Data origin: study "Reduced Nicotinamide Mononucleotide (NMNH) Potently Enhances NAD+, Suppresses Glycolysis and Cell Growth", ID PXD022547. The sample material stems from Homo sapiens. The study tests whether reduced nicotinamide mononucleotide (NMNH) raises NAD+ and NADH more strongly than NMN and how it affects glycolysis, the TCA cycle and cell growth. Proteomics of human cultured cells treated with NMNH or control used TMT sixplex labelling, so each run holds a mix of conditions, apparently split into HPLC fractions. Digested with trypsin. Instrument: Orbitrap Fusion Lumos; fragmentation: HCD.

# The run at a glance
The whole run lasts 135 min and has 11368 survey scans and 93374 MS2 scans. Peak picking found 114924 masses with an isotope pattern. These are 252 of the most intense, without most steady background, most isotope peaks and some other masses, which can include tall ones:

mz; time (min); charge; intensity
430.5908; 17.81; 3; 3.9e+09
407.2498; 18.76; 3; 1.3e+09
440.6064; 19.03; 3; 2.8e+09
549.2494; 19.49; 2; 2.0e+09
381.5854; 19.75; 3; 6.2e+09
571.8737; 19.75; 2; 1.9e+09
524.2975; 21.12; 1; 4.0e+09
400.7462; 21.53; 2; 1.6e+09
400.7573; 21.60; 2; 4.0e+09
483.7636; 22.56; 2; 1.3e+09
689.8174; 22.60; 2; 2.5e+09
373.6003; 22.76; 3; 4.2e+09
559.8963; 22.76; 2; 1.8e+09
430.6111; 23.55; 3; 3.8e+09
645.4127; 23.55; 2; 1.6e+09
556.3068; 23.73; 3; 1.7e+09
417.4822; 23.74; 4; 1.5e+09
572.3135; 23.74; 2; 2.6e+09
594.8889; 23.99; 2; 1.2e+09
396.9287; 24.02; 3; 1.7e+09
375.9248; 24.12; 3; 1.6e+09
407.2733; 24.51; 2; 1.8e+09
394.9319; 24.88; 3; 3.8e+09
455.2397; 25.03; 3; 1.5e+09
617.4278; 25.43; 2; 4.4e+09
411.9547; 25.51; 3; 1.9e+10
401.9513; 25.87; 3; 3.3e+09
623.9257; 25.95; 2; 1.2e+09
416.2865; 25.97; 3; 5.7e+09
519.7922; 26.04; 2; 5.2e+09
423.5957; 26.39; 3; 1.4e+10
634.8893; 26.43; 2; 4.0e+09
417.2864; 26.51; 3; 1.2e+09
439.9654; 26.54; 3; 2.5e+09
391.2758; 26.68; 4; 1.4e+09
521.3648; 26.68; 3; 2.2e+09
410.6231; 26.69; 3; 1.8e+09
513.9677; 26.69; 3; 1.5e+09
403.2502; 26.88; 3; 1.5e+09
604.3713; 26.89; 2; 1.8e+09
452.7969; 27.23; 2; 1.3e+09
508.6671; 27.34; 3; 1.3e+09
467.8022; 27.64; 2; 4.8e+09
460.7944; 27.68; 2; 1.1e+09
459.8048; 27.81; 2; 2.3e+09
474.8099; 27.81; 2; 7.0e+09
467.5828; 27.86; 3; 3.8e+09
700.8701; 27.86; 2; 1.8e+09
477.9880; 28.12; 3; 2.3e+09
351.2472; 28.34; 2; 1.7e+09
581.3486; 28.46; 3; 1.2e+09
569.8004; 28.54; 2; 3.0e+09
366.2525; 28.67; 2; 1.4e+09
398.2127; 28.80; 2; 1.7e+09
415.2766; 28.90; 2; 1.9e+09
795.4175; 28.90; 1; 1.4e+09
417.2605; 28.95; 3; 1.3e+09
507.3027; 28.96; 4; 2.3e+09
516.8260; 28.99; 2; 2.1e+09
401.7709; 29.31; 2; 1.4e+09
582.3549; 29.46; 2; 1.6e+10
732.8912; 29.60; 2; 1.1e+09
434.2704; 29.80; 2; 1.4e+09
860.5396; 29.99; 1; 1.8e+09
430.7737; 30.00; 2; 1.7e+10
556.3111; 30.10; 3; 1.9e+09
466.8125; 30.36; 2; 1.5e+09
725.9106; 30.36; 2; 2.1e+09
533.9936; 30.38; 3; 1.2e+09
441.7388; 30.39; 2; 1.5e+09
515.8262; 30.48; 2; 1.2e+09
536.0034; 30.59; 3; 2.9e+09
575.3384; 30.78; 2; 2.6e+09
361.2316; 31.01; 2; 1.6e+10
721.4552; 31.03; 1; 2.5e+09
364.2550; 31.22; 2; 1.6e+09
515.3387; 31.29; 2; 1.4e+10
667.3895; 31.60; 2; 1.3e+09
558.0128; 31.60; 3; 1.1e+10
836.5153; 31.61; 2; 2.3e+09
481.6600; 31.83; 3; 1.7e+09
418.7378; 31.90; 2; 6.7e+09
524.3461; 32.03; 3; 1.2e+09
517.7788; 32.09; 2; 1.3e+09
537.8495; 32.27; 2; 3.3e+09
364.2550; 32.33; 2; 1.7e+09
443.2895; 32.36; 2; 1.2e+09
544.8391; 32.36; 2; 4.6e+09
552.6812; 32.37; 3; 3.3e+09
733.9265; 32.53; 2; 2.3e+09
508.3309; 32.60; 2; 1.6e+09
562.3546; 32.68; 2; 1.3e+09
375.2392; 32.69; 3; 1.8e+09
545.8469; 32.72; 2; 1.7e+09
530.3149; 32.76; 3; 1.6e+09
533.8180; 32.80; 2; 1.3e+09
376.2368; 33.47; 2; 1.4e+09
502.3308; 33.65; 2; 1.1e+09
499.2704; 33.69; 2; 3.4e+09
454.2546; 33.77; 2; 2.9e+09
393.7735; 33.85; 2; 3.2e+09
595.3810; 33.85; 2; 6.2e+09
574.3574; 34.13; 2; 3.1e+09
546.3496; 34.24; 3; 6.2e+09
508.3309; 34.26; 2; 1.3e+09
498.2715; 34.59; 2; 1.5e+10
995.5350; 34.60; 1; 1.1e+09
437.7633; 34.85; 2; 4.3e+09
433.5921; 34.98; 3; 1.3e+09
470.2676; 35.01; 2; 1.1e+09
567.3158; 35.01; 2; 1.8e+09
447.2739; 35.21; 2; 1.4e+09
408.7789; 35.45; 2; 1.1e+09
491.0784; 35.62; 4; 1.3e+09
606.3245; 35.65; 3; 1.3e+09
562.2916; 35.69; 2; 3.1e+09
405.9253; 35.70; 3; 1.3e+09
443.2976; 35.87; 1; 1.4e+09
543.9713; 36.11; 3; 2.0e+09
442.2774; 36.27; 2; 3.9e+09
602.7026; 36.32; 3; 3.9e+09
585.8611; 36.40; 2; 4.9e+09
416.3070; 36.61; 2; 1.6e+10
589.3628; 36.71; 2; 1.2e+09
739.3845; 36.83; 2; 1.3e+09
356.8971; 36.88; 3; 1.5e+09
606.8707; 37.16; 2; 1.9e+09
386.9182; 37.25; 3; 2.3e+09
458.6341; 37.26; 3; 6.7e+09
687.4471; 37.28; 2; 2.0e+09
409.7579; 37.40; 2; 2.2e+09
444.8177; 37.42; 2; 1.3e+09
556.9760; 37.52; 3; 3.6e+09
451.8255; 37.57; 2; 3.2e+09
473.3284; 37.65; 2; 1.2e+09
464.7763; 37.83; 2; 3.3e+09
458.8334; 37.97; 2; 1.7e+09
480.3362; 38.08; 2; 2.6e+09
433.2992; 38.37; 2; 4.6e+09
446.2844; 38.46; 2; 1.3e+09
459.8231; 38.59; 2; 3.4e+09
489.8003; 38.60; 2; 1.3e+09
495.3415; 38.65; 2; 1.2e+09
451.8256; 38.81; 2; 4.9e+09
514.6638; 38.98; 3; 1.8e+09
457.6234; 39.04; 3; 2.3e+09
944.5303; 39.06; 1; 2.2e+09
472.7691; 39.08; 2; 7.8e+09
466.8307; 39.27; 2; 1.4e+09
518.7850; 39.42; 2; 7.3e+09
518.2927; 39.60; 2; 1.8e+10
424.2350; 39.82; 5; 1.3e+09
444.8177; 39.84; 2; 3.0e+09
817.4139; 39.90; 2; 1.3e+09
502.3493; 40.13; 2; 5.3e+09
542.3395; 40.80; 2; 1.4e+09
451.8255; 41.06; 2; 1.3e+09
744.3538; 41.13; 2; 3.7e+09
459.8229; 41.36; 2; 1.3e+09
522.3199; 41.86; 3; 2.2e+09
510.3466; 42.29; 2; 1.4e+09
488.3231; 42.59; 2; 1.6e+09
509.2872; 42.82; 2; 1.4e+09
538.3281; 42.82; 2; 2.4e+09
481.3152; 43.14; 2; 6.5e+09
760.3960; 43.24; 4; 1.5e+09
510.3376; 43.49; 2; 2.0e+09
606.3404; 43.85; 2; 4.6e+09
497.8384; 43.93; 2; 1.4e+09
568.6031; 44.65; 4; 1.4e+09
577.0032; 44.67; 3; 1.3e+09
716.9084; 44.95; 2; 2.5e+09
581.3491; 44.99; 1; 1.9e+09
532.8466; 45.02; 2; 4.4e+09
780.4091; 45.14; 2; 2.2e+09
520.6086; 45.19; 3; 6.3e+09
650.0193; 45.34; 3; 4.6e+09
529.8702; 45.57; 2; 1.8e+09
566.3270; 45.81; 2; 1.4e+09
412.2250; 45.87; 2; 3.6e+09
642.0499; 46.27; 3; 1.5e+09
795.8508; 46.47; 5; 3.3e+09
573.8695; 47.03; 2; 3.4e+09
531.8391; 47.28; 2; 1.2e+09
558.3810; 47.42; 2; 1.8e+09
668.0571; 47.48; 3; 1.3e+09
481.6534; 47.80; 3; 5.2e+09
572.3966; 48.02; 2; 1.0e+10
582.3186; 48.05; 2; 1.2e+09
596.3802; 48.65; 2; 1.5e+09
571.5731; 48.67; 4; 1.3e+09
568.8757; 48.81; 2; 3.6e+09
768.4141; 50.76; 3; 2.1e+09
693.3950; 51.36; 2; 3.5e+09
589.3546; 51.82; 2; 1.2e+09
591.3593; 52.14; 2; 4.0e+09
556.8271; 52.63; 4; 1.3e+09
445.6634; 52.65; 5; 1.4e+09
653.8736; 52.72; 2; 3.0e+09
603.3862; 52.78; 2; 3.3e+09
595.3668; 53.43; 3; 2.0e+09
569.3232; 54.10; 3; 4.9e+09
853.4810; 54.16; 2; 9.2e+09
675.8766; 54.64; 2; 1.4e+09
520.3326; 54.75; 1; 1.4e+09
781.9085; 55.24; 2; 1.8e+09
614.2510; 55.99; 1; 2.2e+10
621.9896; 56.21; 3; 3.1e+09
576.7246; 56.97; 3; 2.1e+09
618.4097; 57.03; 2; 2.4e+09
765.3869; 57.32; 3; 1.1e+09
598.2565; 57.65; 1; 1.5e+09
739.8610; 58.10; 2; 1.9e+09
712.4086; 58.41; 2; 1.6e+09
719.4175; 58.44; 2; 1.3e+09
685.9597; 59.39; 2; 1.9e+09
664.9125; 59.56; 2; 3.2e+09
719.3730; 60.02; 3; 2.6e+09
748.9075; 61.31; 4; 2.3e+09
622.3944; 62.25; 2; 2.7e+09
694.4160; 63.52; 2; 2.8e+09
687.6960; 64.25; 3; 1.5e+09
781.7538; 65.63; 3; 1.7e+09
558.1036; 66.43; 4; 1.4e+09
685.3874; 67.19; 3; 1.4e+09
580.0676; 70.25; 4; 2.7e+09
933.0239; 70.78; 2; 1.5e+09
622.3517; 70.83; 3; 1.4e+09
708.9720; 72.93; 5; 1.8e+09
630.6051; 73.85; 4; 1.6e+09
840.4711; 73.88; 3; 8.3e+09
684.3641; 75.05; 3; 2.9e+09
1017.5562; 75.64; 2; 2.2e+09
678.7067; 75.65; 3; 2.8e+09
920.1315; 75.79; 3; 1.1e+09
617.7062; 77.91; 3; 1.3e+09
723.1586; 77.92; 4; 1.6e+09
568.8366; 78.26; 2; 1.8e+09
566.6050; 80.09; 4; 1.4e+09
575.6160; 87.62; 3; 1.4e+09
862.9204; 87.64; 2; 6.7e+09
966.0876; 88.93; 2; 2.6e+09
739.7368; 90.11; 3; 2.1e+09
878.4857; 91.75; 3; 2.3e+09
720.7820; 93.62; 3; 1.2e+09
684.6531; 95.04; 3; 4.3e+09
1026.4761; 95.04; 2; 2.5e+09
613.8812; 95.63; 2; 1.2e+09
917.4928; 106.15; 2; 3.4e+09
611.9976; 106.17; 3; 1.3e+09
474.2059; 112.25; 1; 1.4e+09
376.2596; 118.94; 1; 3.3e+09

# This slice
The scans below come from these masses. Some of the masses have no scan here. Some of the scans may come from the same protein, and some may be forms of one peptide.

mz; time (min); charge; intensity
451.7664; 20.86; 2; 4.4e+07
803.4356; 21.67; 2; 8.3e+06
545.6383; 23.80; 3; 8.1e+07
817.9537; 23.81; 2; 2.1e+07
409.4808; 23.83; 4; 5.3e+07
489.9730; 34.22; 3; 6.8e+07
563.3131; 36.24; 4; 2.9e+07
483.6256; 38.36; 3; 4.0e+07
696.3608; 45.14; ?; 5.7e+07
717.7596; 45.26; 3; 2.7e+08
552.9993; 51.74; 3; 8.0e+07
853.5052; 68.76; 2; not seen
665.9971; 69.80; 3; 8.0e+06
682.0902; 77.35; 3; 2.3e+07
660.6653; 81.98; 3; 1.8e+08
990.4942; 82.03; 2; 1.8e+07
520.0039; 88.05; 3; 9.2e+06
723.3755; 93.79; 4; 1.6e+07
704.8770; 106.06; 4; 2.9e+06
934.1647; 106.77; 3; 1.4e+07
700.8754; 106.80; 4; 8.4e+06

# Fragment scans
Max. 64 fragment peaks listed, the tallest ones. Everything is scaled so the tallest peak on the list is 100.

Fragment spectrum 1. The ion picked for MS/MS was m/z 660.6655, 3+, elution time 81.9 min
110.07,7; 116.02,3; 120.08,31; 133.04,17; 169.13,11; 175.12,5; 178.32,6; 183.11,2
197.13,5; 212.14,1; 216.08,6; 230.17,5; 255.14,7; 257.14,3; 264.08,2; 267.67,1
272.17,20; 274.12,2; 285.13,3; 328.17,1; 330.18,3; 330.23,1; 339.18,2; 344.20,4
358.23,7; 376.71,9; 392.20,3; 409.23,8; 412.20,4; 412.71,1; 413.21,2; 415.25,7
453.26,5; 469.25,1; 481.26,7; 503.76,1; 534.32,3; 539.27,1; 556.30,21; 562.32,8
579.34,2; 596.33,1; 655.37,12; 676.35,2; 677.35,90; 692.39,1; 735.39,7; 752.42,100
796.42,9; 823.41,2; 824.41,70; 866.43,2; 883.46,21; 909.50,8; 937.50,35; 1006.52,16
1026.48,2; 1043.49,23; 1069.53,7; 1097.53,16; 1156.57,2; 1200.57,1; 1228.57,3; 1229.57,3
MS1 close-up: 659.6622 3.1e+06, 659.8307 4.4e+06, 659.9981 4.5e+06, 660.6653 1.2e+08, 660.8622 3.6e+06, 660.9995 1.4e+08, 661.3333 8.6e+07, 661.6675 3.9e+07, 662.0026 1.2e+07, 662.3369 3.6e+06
Top candidate: [+229.1629]-QGFDFLC[+57.0215]MPVFHPR
Certainty: 0.99
Peak annotations: 175.12 = y1 | 272.17 = y2 | 409.23 = y3 | 556.30 = y4 | 655.37 = y5 | 752.42 = y6 | 376.71 = y6++ | 883.46 = y7 | 1043.49 = y8 | 1156.57 = y9 | 358.23 = b1 | 415.25 = b2 | 562.32 = b3 | 677.35 = b4 | 824.41 = b5 | 937.50 = b6 | 1097.53 = b7 | 1228.57 = b8 | 255.14 = y2-NH3 | 392.20 = y3-NH3 | 539.27 = y4-NH3 | 735.39 = y6-NH3 | 866.43 = y7-NH3 | 534.32 = a3 | 796.42 = a5 | 909.50 = a6 | 1069.53 = a7 | 1200.57 = a8 | 169.13 = internal PV-CO | 197.13 = internal PV | 257.14 = internal FH-CO | 274.12 = internal LC[+57.0215] | 285.13 = internal FH | 328.17 = internal MPV | 344.20 = internal PVF | 481.26 = internal PVFH | 110.07 = immonium H | 120.08 = immonium F | 133.04 = immonium C(cam) | 230.17 = intact tag | 1229.57 = b8 M+1

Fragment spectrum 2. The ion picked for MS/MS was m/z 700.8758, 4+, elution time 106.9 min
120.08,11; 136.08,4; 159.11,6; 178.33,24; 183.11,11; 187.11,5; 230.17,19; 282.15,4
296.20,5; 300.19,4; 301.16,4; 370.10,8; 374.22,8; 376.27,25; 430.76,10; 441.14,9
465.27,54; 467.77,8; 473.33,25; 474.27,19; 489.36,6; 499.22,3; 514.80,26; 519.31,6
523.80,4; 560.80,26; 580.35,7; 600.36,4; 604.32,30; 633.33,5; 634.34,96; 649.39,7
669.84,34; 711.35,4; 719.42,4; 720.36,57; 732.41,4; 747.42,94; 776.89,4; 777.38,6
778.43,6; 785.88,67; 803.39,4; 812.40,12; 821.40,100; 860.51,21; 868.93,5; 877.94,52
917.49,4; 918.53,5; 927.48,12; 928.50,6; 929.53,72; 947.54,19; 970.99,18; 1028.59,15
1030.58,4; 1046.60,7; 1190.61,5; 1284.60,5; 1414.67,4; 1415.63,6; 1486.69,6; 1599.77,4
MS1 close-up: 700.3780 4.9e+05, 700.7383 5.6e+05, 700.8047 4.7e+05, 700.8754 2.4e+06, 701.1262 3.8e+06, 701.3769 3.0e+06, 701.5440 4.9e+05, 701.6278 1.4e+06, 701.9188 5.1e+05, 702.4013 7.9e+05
Top candidate: [+229.1629]-FAADIISVLAMTMSGEREC[+57.0215]LK[+229.1629]
Certainty: 0.99
Peak annotations: 376.27 = y1 | 489.36 = y2 | 649.39 = y3 | 778.43 = y4 | 467.77 = y5++ | 560.80 = y7++ | 604.32 = y8++ | 669.84 = y9++ | 720.36 = y10++ | 785.88 = y11++ | 821.40 = y12++ | 877.94 = y13++ | 927.48 = y14++ | 970.99 = y15++ | 519.31 = b3 | 634.34 = b4 | 747.42 = b5 | 860.51 = b6 | 947.54 = b7 | 1046.60 = b8 | 1190.61 = y8-NH3 | 711.35 = y10-H2O++ | 776.89 = y11-H2O++ | 812.40 = y12-H2O++ | 868.93 = y13-H2O++ | 929.53 = b7-H2O | 1028.59 = b8-H2O | 159.11 = internal SV-CO | 187.11 = internal SV | 300.19 = internal ISV | 120.08 = immonium F | 230.17 = intact tag | 777.38 = y11-H2O++ M+1

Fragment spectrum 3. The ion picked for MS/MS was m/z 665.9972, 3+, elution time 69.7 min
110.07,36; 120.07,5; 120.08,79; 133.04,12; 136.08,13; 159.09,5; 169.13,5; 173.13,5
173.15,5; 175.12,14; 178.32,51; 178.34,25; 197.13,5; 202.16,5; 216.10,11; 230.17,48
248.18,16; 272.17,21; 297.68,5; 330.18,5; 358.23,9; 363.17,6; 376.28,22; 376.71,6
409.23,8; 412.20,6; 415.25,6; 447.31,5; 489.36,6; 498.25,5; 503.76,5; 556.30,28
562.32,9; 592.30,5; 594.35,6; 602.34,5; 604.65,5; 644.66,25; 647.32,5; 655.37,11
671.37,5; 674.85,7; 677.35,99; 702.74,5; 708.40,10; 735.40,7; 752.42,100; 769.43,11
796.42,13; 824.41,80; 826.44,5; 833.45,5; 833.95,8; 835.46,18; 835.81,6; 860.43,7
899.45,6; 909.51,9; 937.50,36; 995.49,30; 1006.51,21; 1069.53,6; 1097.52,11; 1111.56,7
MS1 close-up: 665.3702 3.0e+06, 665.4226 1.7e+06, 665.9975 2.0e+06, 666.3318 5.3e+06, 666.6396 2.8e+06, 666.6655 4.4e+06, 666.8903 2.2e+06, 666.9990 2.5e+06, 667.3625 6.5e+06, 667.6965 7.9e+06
Compared with scan 1, the neutral mass is about 16.00 Da heavier. The peaks in common include that scan's b7, y1, y2, y3, y4, y5, y6 and y6++. Moved by the same mass: scan 1's y7 to 899.45.
Top candidate: [+229.1629]-QGFDFLC[+57.0215]M[+15.9949]PVFHPR
Certainty: 0.99
Peak annotations: 175.12 = y1 | 272.17 = y2 | 409.23 = y3 | 556.30 = y4 | 655.37 = y5 | 752.42 = y6 | 376.71 = y6++ | 899.45 = y7 | 358.23 = b1 | 415.25 = b2 | 562.32 = b3 | 677.35 = b4 | 824.41 = b5 | 937.50 = b6 | 1097.52 = b7 | 735.40 = y6-NH3 | 835.46 = y7-CH4SO | 995.49 = y8-CH4SO | 796.42 = a5 | 909.51 = a6 | 644.66 = precursor-CH4SO+++ | 169.13 = internal PV-CO | 197.13 = internal PV | 110.07 = immonium H | 120.08 = immonium F | 133.04 = immonium C(cam) | 230.17 = intact tag

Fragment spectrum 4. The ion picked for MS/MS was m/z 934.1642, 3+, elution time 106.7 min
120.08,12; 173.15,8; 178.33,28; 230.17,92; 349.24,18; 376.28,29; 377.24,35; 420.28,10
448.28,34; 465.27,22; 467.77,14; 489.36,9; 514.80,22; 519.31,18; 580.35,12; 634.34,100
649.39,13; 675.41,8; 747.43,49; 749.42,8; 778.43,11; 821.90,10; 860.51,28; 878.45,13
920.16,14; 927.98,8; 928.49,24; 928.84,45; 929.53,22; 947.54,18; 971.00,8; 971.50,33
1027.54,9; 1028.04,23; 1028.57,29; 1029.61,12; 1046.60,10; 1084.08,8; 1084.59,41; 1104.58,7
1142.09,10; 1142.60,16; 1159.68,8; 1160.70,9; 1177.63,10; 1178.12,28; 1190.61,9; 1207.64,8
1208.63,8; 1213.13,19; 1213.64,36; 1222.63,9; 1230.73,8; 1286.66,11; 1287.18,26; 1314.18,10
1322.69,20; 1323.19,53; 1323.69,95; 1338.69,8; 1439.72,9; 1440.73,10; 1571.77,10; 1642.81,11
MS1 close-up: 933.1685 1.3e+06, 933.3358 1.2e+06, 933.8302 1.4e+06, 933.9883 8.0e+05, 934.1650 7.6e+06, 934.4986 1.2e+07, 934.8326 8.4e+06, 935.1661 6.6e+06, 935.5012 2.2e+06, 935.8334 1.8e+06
The same neutral mass as scan 2, in a different charge state and at about the same time. Recurring here: scan 2's b6, b7, y1, y2, y3, y4, y5++ and y15++.
Top candidate: [+229.1629]-FAADIISVLAMTMSGEREC[+57.0215]LK[+229.1629]
Certainty: 0.99
Peak annotations: 376.28 = y1 | 489.36 = y2 | 649.39 = y3 | 778.43 = y4 | 467.77 = y5++ | 1207.64 = y8 | 1439.72 = y10 | 971.00 = y15++ | 1027.54 = y16++ | 1084.08 = y17++ | 377.24 = b1 | 448.28 = b2 | 519.31 = b3 | 634.34 = b4 | 747.43 = b5 | 860.51 = b6 | 947.54 = b7 | 1230.73 = b10 | 1190.61 = y8-NH3 | 929.53 = b7-H2O | 349.24 = a1 | 420.28 = a2 | 928.49 = precursor-NH3+++ | 120.08 = immonium F | 230.17 = intact tag | 928.84 = precursor-NH3+++ M+1 | 1208.63 = y8 M+1 | 1440.73 = y10 M+1

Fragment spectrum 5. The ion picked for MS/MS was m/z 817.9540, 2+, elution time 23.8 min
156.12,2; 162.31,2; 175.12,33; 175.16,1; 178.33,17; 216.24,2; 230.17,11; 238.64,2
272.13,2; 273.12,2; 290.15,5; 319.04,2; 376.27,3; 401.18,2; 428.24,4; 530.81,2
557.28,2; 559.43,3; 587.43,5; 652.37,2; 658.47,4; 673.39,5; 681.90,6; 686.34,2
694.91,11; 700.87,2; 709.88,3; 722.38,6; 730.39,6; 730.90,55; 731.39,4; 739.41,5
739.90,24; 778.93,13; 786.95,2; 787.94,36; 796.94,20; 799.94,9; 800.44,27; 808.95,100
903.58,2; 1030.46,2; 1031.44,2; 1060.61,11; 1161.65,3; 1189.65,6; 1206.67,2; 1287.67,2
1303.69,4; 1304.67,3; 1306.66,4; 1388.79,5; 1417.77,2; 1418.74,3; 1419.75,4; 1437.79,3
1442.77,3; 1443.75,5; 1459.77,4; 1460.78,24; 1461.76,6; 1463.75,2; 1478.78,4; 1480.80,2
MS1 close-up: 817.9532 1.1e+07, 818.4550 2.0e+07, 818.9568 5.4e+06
Top candidate: [+229.1629]-K[+229.1629]ASWEERDR
Certainty: 0.95
Peak annotations: 175.12 = y1 | 290.15 = y2 | 587.43 = b1 | 658.47 = b2 | 1060.61 = b5 | 530.81 = b5++ | 1189.65 = b6 | 673.39 = b7++ | 1460.78 = b8 | 730.90 = b8++ | 272.13 = y2-H2O | 273.12 = y2-NH3 | 428.24 = y3-H2O | 557.28 = y4-H2O | 1030.46 = y8-H2O | 1031.44 = y8-NH3 | 1442.77 = b8-H2O | 1443.75 = b8-NH3 | 722.38 = b8-NH3++ | 559.43 = a1 | 808.95 = precursor-H2O++ | 401.18 = internal ERD | 230.17 = intact tag

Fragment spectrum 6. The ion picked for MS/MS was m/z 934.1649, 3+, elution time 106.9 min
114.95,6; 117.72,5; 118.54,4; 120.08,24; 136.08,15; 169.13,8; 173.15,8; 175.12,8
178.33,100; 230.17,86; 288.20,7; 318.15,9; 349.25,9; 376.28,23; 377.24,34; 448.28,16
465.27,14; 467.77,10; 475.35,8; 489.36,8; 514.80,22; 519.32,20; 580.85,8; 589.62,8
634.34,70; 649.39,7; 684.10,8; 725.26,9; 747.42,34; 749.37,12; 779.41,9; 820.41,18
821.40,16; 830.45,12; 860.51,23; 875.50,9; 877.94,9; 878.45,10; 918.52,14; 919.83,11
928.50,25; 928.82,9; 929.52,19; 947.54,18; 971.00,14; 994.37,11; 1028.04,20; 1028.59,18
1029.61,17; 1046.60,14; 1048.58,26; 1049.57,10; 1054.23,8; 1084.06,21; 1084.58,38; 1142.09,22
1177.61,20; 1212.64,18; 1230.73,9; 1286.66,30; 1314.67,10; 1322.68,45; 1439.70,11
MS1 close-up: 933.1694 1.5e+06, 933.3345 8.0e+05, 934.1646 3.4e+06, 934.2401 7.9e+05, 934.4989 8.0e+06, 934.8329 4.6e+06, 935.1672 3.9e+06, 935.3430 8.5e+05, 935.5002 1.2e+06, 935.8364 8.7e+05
The same neutral mass as scan 2, in a different charge state and at about the same time. Shared peaks include scan 2's b8, y1, y2, y3, y5++, y12++, y13++ and y15++.
Top candidate: [+229.1629]-FAADIISVLAMTMSGEREC[+57.0215]LK[+229.1629]
Certainty: 0.99
Peak annotations: 376.28 = y1 | 489.36 = y2 | 649.39 = y3 | 467.77 = y5++ | 1439.70 = y10 | 821.40 = y12++ | 877.94 = y13++ | 971.00 = y15++ | 1084.06 = y17++ | 1212.64 = y20++ | 377.24 = b1 | 448.28 = b2 | 519.32 = b3 | 634.34 = b4 | 747.42 = b5 | 860.51 = b6 | 947.54 = b7 | 1046.60 = b8 | 1230.73 = b10 | 929.52 = b7-H2O | 1028.59 = b8-H2O | 349.25 = a1 | 928.50 = precursor-NH3+++ | 120.08 = immonium F | 230.17 = intact tag

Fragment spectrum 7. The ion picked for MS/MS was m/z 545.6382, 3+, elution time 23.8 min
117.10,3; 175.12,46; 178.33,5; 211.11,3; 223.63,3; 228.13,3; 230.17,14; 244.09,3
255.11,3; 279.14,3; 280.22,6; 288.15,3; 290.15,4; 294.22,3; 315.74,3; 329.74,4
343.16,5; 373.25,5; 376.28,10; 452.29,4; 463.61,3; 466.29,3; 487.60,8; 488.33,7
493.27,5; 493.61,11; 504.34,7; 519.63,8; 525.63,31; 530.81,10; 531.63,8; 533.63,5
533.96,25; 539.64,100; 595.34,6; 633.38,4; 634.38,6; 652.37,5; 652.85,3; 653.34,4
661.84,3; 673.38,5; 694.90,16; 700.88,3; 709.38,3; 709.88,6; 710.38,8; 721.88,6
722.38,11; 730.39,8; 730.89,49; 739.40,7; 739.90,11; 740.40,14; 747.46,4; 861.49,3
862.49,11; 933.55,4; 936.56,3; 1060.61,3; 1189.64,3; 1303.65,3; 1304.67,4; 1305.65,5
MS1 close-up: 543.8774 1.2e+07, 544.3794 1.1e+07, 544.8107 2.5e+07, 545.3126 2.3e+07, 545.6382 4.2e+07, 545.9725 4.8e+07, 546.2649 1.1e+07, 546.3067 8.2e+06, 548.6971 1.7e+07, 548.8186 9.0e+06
The same neutral mass as scan 5, in a different charge state and at about the same time. Shared peaks include that scan's b5, b5++, b7++, b8++, y1 and y2.
Top candidate: [+229.1629]-K[+229.1629]ASWEERDR
Certainty: 0.99
Peak annotations: 175.12 = y1 | 290.15 = y2 | 223.63 = y3++ | 288.15 = y4++ | 294.22 = b1++ | 329.74 = b2++ | 373.25 = b3++ | 466.29 = b4++ | 1060.61 = b5 | 530.81 = b5++ | 595.34 = b6++ | 673.38 = b7++ | 730.89 = b8++ | 279.14 = y4-H2O++ | 722.38 = b8-NH3++ | 539.64 = precursor-H2O+++ | 230.17 = intact tag

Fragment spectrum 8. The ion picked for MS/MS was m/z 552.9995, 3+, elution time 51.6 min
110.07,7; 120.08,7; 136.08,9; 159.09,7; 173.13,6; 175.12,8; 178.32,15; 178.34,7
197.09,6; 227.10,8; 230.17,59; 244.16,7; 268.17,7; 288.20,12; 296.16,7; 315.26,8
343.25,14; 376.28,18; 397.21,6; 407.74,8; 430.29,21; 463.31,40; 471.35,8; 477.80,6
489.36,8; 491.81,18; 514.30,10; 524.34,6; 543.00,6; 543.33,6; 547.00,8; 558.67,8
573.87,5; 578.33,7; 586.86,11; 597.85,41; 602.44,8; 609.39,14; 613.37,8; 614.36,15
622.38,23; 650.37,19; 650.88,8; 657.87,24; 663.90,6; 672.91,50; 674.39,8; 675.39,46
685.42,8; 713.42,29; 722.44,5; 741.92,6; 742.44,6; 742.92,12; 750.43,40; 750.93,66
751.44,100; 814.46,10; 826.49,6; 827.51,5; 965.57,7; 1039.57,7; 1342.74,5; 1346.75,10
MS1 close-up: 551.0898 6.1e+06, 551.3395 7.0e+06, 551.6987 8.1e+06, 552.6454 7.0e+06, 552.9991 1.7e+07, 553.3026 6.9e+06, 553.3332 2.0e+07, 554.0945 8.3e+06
Top candidate: [+229.1629]-LSPWIRPDSK[+229.1629]
Certainty: 0.99
Peak annotations: 376.28 = y1 | 463.31 = y2 | 578.33 = y3 | 675.39 = y4 | 614.36 = y8++ | 657.87 = y9++ | 343.25 = b1 | 430.29 = b2 | 713.42 = b4 | 826.49 = b5 | 491.81 = b6++ | 597.85 = b8++ | 814.46 = y5-NH3 | 407.74 = y5-NH3++ | 965.57 = b6-NH3 | 315.26 = a1 | 685.42 = a4 | 547.00 = precursor-H2O+++ | 159.09 = immonium W | 230.17 = intact tag

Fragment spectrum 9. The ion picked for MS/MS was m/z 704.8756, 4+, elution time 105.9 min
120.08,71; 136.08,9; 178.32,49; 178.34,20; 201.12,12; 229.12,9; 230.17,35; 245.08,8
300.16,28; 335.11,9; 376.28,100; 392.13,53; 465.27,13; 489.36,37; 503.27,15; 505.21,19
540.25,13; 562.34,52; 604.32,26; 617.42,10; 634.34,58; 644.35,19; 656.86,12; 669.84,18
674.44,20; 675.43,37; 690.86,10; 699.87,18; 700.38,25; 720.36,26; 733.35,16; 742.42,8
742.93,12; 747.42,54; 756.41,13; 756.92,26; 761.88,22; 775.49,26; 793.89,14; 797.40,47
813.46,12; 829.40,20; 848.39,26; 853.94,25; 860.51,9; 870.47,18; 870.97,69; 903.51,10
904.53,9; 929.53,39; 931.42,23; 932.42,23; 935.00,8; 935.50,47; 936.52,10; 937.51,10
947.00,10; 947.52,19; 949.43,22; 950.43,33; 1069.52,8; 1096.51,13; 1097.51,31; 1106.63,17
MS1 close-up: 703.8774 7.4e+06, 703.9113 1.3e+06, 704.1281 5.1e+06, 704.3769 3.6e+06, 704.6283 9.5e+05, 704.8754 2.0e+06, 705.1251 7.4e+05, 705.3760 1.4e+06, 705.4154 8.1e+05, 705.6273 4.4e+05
Against scan 2, this peptide measures about 16.00 Da heavier. Recurring here: that scan's b4, b5, b6, y1, y2, y8++, y9++ and y10++. Shifted by that mass, divided by the ion's charge: that scan's y11++ to 793.89, y12++ to 829.40.
Top candidate: [+229.1629]-FAADIISVLAM[+15.9949]TMSGEREC[+57.0215]LK[+229.1629]
Certainty: 0.98
Peak annotations: 376.28 = y1 | 489.36 = y2 | 604.32 = y8++ | 669.84 = y9++ | 720.36 = y10++ | 793.89 = y11++ | 829.40 = y12++ | 634.34 = b4 | 747.42 = b5 | 860.51 = b6 | 761.88 = y11-CH4SO++ | 797.40 = y12-CH4SO++ | 929.53 = b7-H2O | 700.38 = precursor-H2O++++ | 300.16 = internal ADI | 120.08 = immonium F | 230.17 = intact tag

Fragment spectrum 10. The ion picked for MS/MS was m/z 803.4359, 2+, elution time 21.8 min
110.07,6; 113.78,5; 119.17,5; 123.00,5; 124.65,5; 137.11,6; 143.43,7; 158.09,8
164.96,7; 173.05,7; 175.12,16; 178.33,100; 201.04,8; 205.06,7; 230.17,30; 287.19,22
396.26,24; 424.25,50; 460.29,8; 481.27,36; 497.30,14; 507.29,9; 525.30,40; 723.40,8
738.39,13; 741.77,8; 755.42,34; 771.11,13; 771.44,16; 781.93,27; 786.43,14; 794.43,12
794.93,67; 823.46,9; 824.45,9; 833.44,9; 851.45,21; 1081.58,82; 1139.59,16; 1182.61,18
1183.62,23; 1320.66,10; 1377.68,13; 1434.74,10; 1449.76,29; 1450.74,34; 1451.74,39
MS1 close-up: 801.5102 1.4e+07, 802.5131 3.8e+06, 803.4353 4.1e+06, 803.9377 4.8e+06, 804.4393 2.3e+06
Top candidate: [+229.1629]-GHTPTQPGALNQR
Certainty: 0.99
Peak annotations: 175.12 = y1 | 755.42 = y7 | 1081.58 = y10 | 1182.61 = y11 | 287.19 = b1 | 424.25 = b2 | 525.30 = b3 | 723.40 = b5 | 851.45 = b6 | 158.09 = y1-NH3 | 738.39 = y7-NH3 | 507.29 = b3-H2O | 833.44 = b6-H2O | 396.26 = a2 | 497.30 = a3 | 823.46 = a6 | 794.43 = precursor-H2O++ | 110.07 = immonium H | 230.17 = intact tag | 1183.62 = y11 M+1

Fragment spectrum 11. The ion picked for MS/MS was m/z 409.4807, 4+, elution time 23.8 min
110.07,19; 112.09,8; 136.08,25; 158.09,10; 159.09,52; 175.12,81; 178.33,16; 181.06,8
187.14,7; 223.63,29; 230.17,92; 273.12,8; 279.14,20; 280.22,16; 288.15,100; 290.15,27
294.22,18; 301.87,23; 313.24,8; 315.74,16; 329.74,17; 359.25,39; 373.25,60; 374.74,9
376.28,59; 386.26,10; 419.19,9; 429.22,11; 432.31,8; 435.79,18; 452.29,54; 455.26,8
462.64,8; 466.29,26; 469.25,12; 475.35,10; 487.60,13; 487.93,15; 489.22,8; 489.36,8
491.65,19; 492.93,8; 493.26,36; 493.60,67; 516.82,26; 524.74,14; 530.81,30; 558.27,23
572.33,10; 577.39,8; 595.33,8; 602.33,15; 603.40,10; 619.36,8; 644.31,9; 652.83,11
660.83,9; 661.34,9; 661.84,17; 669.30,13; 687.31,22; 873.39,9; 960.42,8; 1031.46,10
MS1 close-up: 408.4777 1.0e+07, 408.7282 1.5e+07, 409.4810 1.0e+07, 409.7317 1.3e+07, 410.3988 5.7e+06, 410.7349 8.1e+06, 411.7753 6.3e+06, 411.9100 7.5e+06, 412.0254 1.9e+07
The same neutral mass as scan 5, at another charge and at about the same time. The peaks in common include that scan's b5++, y1 and y2.
Top candidate: [+229.1629]-K[+229.1629]ASWEERDR
Certainty: 0.99
Peak annotations: 175.12 = y1 | 290.15 = y2 | 223.63 = y3++ | 288.15 = y4++ | 489.22 = y7++ | 524.74 = y8++ | 294.22 = b1++ | 329.74 = b2++ | 373.25 = b3++ | 466.29 = b4++ | 530.81 = b5++ | 595.33 = b6++ | 487.60 = b8+++ | 158.09 = y1-NH3 | 273.12 = y2-NH3 | 429.22 = y3-NH3 | 558.27 = y4-NH3 | 279.14 = y4-H2O++ | 687.31 = y5-NH3 | 873.39 = y6-NH3 | 960.42 = y7-NH3 | 1031.46 = y8-NH3 | 112.09 = immonium R-NH3 | 159.09 = immonium W | 230.17 = intact tag | 487.93 = b8+++ M+1

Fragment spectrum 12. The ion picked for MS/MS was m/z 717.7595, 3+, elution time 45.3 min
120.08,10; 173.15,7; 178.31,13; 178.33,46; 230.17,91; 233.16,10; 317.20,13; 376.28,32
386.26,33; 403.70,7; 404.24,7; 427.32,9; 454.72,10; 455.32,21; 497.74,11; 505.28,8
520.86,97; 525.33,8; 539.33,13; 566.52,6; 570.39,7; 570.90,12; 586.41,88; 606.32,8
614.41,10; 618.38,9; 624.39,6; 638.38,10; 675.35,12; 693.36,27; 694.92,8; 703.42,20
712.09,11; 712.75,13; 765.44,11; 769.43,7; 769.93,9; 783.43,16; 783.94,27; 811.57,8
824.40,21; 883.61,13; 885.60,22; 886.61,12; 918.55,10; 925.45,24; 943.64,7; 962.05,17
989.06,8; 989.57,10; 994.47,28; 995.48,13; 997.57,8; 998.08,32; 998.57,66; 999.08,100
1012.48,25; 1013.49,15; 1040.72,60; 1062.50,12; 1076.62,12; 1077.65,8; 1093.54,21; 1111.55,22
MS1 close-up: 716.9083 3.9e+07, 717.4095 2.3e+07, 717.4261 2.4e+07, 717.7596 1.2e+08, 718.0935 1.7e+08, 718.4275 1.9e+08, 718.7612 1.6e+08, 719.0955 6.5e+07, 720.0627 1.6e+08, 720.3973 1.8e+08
Top candidate: [+229.1629]-SSTTSMTSVPK[+229.1629]PLK[+229.1629]
Certainty: 0.99
Peak annotations: 376.28 = y1 | 586.41 = y3 | 1040.72 = y5 | 520.86 = y5++ | 570.39 = y6++ | 317.20 = b1 | 404.24 = b2 | 505.28 = b3 | 606.32 = b4 | 693.36 = b5 | 824.40 = b6 | 925.45 = b7 | 1012.48 = b8 | 1111.55 = b9 | 783.43 = b11++ | 675.35 = b5-H2O | 994.47 = b8-H2O | 1093.54 = b9-H2O | 712.09 = precursor-NH3+++ | 230.17 = intact tag | 783.94 = b11++ M+1

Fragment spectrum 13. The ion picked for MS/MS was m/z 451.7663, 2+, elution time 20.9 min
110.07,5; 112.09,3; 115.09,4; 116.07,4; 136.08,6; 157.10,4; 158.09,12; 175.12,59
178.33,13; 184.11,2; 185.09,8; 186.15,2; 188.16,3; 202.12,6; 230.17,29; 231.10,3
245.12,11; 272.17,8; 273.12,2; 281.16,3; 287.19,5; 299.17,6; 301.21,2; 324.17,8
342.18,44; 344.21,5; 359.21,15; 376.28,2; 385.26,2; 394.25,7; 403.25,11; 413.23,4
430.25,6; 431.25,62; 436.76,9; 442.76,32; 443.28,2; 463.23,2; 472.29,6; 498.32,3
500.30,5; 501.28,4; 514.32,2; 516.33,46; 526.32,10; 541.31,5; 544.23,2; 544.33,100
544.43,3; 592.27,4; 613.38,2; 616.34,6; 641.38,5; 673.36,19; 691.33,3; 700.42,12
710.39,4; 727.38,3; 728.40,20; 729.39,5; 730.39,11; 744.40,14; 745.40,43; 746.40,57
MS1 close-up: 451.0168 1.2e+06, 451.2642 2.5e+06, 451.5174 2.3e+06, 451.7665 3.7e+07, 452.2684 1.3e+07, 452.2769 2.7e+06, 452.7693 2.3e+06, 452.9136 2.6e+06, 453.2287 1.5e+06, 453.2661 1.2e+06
Top candidate: [+229.1629]-GGSLPSR
Certainty: 0.99
Peak annotations: 175.12 = y1 | 359.21 = y3 | 472.29 = y4 | 616.34 = y6 | 287.19 = b1 | 344.21 = b2 | 431.25 = b3 | 544.33 = b4 | 641.38 = b5 | 158.09 = y1-NH3 | 245.12 = y2-NH3 | 342.18 = y3-NH3 | 541.31 = y5-H2O | 413.23 = b3-H2O | 526.32 = b4-H2O | 710.39 = b6-H2O | 403.25 = a3 | 516.33 = a4 | 613.38 = a5 | 442.76 = precursor-H2O++ | 157.10 = internal PS-CO | 185.09 = internal PS | 112.09 = immonium R-NH3 | 230.17 = intact tag

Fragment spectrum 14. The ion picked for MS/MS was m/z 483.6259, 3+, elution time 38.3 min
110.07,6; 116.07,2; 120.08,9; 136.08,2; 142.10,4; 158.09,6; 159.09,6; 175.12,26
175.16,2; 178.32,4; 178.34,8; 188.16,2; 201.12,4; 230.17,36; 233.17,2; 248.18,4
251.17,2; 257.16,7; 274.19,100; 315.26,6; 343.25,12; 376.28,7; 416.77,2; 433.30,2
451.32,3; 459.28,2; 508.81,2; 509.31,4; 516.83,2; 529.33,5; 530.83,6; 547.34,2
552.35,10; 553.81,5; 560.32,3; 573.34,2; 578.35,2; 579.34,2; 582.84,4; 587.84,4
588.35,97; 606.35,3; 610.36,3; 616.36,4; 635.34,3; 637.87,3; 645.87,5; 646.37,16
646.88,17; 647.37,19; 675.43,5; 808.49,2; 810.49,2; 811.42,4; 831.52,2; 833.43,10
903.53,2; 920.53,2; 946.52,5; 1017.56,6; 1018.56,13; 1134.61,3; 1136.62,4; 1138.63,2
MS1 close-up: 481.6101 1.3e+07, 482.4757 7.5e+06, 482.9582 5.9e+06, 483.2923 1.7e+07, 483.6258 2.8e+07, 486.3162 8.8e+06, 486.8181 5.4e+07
Top candidate: [+229.1629]-LWSSK[+229.1629]DVR
Certainty: 0.99
Peak annotations: 175.12 = y1 | 274.19 = y2 | 920.53 = y6 | 553.81 = y7++ | 343.25 = b1 | 529.33 = b2 | 616.36 = b3 | 530.83 = b5++ | 588.35 = b6++ | 158.09 = y1-NH3 | 257.16 = y2-NH3 | 579.34 = b6-H2O++ | 315.26 = a1 | 560.32 = internal SK[+229.1629]D | 159.09 = immonium W | 230.17 = intact tag

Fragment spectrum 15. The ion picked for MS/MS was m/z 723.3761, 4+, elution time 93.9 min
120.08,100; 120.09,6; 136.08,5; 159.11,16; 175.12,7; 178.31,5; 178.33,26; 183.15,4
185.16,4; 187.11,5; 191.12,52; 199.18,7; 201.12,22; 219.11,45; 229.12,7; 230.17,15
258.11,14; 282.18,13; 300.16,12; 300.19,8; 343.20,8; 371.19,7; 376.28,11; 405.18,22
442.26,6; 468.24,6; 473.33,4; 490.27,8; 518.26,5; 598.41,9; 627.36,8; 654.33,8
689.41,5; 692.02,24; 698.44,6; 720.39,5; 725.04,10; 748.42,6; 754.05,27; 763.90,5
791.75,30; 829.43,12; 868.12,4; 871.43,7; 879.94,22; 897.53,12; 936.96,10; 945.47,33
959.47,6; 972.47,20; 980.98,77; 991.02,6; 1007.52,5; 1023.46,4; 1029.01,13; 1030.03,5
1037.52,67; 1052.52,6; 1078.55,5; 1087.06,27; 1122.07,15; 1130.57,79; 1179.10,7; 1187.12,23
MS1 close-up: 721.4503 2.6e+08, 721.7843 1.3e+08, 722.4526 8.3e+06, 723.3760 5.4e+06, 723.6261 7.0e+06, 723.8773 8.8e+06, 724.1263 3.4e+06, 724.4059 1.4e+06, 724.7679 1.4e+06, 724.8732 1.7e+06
Top candidate: FAADIISVLAMTMSGEREC[+57.0215]LK[+229.1629]YR
Certainty: 0.99
Peak annotations: 175.12 = y1 | 627.36 = y7++ | 720.39 = y9++ | 763.90 = y10++ | 829.43 = y11++ | 879.94 = y12++ | 945.47 = y13++ | 980.98 = y14++ | 654.33 = y14+++ | 1037.52 = y15++ | 692.02 = y15+++ | 1087.06 = y16++ | 725.04 = y16+++ | 1130.57 = y17++ | 754.05 = y17+++ | 1187.12 = y18++ | 791.75 = y18+++ | 219.11 = b2 | 405.18 = b4 | 518.26 = b5 | 871.43 = y12-NH3++ | 936.96 = y13-NH3++ | 972.47 = y14-NH3++ | 1029.01 = y15-NH3++ | 1078.55 = y16-NH3++ | 1122.07 = y17-NH3++ | 191.12 = a2 | 490.27 = a5 | 159.11 = internal SV-CO | 187.11 = internal SV | 201.12 = internal IS | 229.12 = internal DI | 258.11 = internal AAD | 282.18 = internal ISV-H2O | 300.16 = internal ADI | 300.19 = internal ISV | 371.19 = internal AADI | 120.08 = immonium F | 136.08 = immonium Y | 230.17 = intact tag

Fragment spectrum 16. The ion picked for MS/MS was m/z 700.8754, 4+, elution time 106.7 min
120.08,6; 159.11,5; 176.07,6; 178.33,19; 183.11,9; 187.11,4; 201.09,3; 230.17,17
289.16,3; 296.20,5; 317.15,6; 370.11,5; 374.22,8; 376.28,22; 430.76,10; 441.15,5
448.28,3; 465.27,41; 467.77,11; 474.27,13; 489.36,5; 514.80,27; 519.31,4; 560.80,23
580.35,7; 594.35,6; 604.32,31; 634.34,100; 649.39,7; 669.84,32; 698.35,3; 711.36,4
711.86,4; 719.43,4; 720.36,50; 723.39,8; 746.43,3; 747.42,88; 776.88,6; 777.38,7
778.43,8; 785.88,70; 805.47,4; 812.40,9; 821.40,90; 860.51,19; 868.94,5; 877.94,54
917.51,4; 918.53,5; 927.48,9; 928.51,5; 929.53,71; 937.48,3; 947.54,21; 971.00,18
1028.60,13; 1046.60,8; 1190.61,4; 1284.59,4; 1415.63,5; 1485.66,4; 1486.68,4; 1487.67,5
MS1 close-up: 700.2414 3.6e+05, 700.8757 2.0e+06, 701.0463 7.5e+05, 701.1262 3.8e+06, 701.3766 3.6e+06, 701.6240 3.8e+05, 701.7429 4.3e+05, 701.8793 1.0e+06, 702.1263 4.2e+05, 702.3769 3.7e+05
The same neutral mass as scan 6, in a different charge state and at about the same time. Recurring here: that scan's b8, y1, y2, y3, y5++, y12++, y13++ and y15++.
Top candidate: [+229.1629]-FAADIISVLAMTMSGEREC[+57.0215]LK[+229.1629]
Certainty: 0.99
Peak annotations: 376.28 = y1 | 489.36 = y2 | 649.39 = y3 | 778.43 = y4 | 467.77 = y5++ | 560.80 = y7++ | 604.32 = y8++ | 669.84 = y9++ | 720.36 = y10++ | 785.88 = y11++ | 821.40 = y12++ | 877.94 = y13++ | 927.48 = y14++ | 971.00 = y15++ | 448.28 = b2 | 519.31 = b3 | 634.34 = b4 | 747.42 = b5 | 860.51 = b6 | 947.54 = b7 | 1046.60 = b8 | 917.51 = y5-NH3 | 1190.61 = y8-NH3 | 711.36 = y10-H2O++ | 776.88 = y11-H2O++ | 812.40 = y12-H2O++ | 868.94 = y13-H2O++ | 929.53 = b7-H2O | 1028.60 = b8-H2O | 719.43 = a5 | 159.11 = internal SV-CO | 187.11 = internal SV | 120.08 = immonium F | 230.17 = intact tag | 711.86 = y10-H2O++ M+1 | 777.38 = y11-H2O++ M+1

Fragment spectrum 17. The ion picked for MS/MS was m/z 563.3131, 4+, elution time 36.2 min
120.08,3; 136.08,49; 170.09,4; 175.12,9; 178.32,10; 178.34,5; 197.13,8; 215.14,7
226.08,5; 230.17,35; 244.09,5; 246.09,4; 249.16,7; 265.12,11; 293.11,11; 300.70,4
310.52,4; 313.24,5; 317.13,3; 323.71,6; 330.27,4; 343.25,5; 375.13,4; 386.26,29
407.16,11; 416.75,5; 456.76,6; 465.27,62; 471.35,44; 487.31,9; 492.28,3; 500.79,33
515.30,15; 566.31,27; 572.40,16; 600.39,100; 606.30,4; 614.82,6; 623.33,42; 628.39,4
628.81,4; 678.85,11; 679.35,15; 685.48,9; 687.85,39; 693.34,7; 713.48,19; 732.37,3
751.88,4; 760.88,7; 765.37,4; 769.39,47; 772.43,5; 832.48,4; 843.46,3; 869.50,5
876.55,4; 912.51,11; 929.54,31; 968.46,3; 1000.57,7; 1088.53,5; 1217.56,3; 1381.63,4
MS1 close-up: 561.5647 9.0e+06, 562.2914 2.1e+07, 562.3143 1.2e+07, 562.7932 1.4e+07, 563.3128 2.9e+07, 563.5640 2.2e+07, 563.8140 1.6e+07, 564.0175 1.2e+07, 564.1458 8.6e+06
Top candidate: LK[+229.1629]EIYENMAPGENK[+229.1629]R
Certainty: 0.99
Peak annotations: 175.12 = y1 | 323.71 = y3++ | 832.48 = y5 | 416.75 = y5++ | 929.54 = y6 | 465.27 = y6++ | 310.52 = y6+++ | 1000.57 = y7 | 500.79 = y7++ | 566.31 = y8++ | 623.33 = y9++ | 687.85 = y10++ | 769.39 = y11++ | 471.35 = b2 | 600.39 = b3 | 300.70 = b3++ | 713.48 = b4 | 912.51 = y6-NH3 | 456.76 = y6-NH3++ | 492.28 = y7-NH3++ | 614.82 = y9-NH3++ | 678.85 = y10-H2O++ | 679.35 = y10-NH3++ | 760.88 = y11-NH3++ | 572.40 = a3 | 685.48 = a4 | 226.08 = internal EN-H2O | 244.09 = internal EN | 246.09 = internal NM | 265.12 = internal YE-CO | 293.11 = internal YE | 317.13 = internal NMA | 375.13 = internal ENM | 407.16 = internal YEN | 487.31 = internal K[+229.1629]E | 136.08 = immonium Y | 230.17 = intact tag

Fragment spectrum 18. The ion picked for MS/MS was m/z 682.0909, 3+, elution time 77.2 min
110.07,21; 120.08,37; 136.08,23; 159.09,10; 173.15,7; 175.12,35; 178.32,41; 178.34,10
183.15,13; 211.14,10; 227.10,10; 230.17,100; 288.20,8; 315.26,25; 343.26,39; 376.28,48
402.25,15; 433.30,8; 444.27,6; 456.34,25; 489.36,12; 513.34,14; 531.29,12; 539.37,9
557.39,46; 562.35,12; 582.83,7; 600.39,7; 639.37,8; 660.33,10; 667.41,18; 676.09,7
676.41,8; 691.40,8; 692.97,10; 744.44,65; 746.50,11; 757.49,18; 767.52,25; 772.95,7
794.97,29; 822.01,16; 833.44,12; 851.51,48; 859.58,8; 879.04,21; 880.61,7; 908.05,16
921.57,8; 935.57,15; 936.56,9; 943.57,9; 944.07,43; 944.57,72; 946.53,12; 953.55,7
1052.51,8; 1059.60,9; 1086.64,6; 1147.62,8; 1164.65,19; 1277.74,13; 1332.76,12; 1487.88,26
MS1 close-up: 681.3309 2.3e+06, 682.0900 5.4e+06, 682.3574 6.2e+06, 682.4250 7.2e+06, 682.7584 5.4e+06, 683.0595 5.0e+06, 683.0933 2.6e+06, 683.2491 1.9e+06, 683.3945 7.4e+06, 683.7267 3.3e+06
Top candidate: [+229.1629]-ILTPIIFK[+229.1629]EENLR
Certainty: 0.99
Peak annotations: 175.12 = y1 | 288.20 = y2 | 402.25 = y3 | 531.29 = y4 | 660.33 = y5 | 1164.65 = y7 | 582.83 = y7++ | 1277.74 = y8 | 639.37 = y8++ | 1487.88 = y10 | 744.44 = y10++ | 794.97 = y11++ | 851.51 = y12++ | 343.26 = b1 | 456.34 = b2 | 557.39 = b3 | 767.52 = b5 | 880.61 = b6 | 692.97 = b8++ | 757.49 = b9++ | 822.01 = b10++ | 879.04 = b11++ | 1147.62 = y7-NH3 | 539.37 = b3-H2O | 315.26 = a1 | 676.09 = precursor-H2O+++ | 676.41 = precursor-NH3+++ | 183.15 = internal PI-CO | 211.14 = internal PI | 120.08 = immonium F | 230.17 = intact tag

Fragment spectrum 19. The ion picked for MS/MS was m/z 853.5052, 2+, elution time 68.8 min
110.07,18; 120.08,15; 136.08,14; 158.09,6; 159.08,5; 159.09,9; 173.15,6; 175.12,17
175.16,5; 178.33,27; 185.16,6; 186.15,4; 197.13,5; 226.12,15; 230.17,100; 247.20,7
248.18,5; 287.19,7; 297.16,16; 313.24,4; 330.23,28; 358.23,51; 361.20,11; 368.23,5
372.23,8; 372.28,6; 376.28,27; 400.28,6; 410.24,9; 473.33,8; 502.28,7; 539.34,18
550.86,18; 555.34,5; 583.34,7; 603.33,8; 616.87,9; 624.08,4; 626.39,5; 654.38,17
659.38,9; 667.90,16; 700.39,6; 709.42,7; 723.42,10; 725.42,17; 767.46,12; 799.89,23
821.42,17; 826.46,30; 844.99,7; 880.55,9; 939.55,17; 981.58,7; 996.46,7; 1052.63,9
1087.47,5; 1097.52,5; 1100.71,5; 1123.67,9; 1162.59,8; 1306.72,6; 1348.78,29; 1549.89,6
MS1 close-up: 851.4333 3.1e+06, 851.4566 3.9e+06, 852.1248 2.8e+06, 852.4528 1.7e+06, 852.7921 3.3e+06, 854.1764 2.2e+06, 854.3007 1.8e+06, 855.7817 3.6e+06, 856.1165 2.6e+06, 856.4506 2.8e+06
Top candidate: [+229.1629]-QPQAIITWYK[+229.1629]
Certainty: 0.99
Peak annotations: 376.28 = y1 | 539.34 = y2 | 725.42 = y3 | 826.46 = y4 | 939.55 = y5 | 1052.63 = y6 | 1123.67 = y7 | 1348.78 = y9 | 358.23 = b1 | 583.34 = b3 | 654.38 = b4 | 767.46 = b5 | 880.55 = b6 | 981.58 = b7 | 330.23 = a1 | 555.34 = a3 | 844.99 = precursor-NH3++ | 297.16 = internal PQA | 410.24 = internal PQAI | 136.08 = immonium Y | 159.09 = immonium W | 230.17 = intact tag

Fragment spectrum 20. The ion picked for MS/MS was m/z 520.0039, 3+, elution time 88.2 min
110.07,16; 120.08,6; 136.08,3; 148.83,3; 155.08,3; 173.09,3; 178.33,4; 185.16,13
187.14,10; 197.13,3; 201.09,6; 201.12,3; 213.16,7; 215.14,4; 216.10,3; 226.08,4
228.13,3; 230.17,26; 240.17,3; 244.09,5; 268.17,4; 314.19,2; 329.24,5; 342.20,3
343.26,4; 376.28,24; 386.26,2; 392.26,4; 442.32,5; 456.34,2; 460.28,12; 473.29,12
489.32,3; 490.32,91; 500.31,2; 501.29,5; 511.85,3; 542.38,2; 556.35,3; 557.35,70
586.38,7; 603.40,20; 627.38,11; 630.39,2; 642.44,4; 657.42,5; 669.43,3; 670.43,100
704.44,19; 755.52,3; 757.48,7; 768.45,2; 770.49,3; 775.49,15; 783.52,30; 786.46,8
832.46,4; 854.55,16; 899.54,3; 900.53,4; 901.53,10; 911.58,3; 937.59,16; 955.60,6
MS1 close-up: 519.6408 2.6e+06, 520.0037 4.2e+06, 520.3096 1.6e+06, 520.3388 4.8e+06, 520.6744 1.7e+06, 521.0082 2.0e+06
Top candidate: [+229.1629]-VLDIIATINK[+229.1629]
Certainty: 0.99
Peak annotations: 376.28 = y1 | 490.32 = y2 | 603.40 = y3 | 704.44 = y4 | 775.49 = y5 | 329.24 = b1 | 442.32 = b2 | 557.35 = b3 | 670.43 = b4 | 783.52 = b5 | 854.55 = b6 | 955.60 = b7 | 473.29 = y2-NH3 | 586.38 = y3-NH3 | 757.48 = y5-H2O | 937.59 = b7-H2O | 642.44 = a4 | 755.52 = a5 | 155.08 = internal AT-H2O | 173.09 = internal AT | 187.14 = internal TI-CO | 197.13 = internal TI-H2O | 215.14 = internal TI | 228.13 = internal IN | 342.20 = internal LDI | 230.17 = intact tag

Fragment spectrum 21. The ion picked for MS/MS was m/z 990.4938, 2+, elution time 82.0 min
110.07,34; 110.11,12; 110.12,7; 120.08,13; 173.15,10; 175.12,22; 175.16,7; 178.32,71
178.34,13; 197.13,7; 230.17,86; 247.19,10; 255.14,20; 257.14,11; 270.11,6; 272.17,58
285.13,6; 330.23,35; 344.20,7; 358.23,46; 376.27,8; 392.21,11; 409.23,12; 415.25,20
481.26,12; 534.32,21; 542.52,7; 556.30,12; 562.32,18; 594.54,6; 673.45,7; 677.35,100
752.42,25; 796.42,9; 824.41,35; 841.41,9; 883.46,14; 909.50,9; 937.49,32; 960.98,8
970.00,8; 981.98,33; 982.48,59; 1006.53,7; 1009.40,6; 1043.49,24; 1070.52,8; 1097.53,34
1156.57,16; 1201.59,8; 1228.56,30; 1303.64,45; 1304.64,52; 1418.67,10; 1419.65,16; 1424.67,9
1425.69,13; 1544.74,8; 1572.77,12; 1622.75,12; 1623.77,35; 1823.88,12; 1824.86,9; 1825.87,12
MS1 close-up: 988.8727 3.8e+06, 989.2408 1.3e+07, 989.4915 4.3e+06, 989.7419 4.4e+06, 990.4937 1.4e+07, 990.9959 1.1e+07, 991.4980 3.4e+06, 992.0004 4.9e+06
Same neutral mass as scan 1, at another charge and at about the same time. Shared peaks include scan 1's y1, y2, y3, y4, y6, y7, y8 and y9.
Top candidate: [+229.1629]-QGFDFLC[+57.0215]MPVFHPR
Certainty: 0.99
Peak annotations: 175.12 = y1 | 272.17 = y2 | 409.23 = y3 | 556.30 = y4 | 752.42 = y6 | 883.46 = y7 | 1043.49 = y8 | 1156.57 = y9 | 1303.64 = y10 | 1418.67 = y11 | 1622.75 = y13 | 358.23 = b1 | 415.25 = b2 | 562.32 = b3 | 677.35 = b4 | 824.41 = b5 | 937.49 = b6 | 1097.53 = b7 | 1228.56 = b8 | 1424.67 = b10 | 255.14 = y2-NH3 | 392.21 = y3-NH3 | 330.23 = a1 | 534.32 = a3 | 796.42 = a5 | 909.50 = a6 | 981.98 = precursor-NH3++ | 197.13 = internal PV | 344.20 = internal PVF | 481.26 = internal PVFH | 110.07 = immonium H | 120.08 = immonium F | 230.17 = intact tag | 982.48 = precursor-NH3++ M+1 | 1304.64 = y10 M+1

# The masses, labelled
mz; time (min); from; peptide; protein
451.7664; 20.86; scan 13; [+229.1629]-GGSLPSR; HSPG2
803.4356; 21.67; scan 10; [+229.1629]-GHTPTQPGALNQR; HSPG2
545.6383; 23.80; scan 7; [+229.1629]-K[+229.1629]ASWEERDR; MRPS22
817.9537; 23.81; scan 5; [+229.1629]-K[+229.1629]ASWEERDR; MRPS22
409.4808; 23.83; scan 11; [+229.1629]-K[+229.1629]ASWEERDR; MRPS22
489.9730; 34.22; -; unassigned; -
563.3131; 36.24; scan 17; LK[+229.1629]EIYENMAPGENK[+229.1629]R; PSMD2
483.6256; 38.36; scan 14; [+229.1629]-LWSSK[+229.1629]DVR; HEXB
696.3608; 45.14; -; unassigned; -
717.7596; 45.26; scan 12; [+229.1629]-SSTTSMTSVPK[+229.1629]PLK[+229.1629]; PSMD2
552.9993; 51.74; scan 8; [+229.1629]-LSPWIRPDSK[+229.1629]; PRMT5
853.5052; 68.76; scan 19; [+229.1629]-QPQAIITWYK[+229.1629]; HSPG2
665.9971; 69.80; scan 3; [+229.1629]-QGFDFLC[+57.0215]M[+15.9949]PVFHPR; PRMT5
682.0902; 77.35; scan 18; [+229.1629]-ILTPIIFK[+229.1629]EENLR; MRPS22
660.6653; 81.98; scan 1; [+229.1629]-QGFDFLC[+57.0215]MPVFHPR; PRMT5
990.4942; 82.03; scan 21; [+229.1629]-QGFDFLC[+57.0215]MPVFHPR; PRMT5
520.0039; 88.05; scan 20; [+229.1629]-VLDIIATINK[+229.1629]; HEXB
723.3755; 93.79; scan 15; FAADIISVLAMTMSGEREC[+57.0215]LK[+229.1629]YR; PSMD2
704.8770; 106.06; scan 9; [+229.1629]-FAADIISVLAM[+15.9949]TMSGEREC[+57.0215]LK[+229.1629]; PSMD2
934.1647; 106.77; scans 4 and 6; [+229.1629]-FAADIISVLAMTMSGEREC[+57.0215]LK[+229.1629]; PSMD2
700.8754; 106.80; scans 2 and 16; [+229.1629]-FAADIISVLAMTMSGEREC[+57.0215]LK[+229.1629]; PSMD2

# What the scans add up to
- Scans 1, 3, 8 and 21: 2 peptides of Protein arginine N-methyltransferase 5 (PRMT5, O14744). These scans cover residues 36-49 and 86-95 of its 637 residues.
- Scans 2, 4, 6, 9, 12, 15, 16 and 17: 4 peptides of 26S proteasome non-ATPase regulatory subunit 2 (PSMD2, Q13200). These scans cover residues 84-97 and 106-143 of its 908 residues.
- Scans 5, 7, 11 and 18: 2 peptides of Small ribosomal subunit protein mS22 (MRPS22, P82650). These scans cover residues 183-191 and 204-216 of its 360 residues.
- Scans 10, 13 and 19: 3 peptides of Basement membrane-specific heparan sulfate proteoglycan core protein (HSPG2, P98160). These scans cover residues 648-660, 2571-2577 and 2656-2665 of its 4391 residues.
- Scans 14 and 20: 2 peptides of Beta-hexosaminidase subunit beta (HEXB, P07686). These scans cover residues 391-400 and 513-520 of its 556 residues.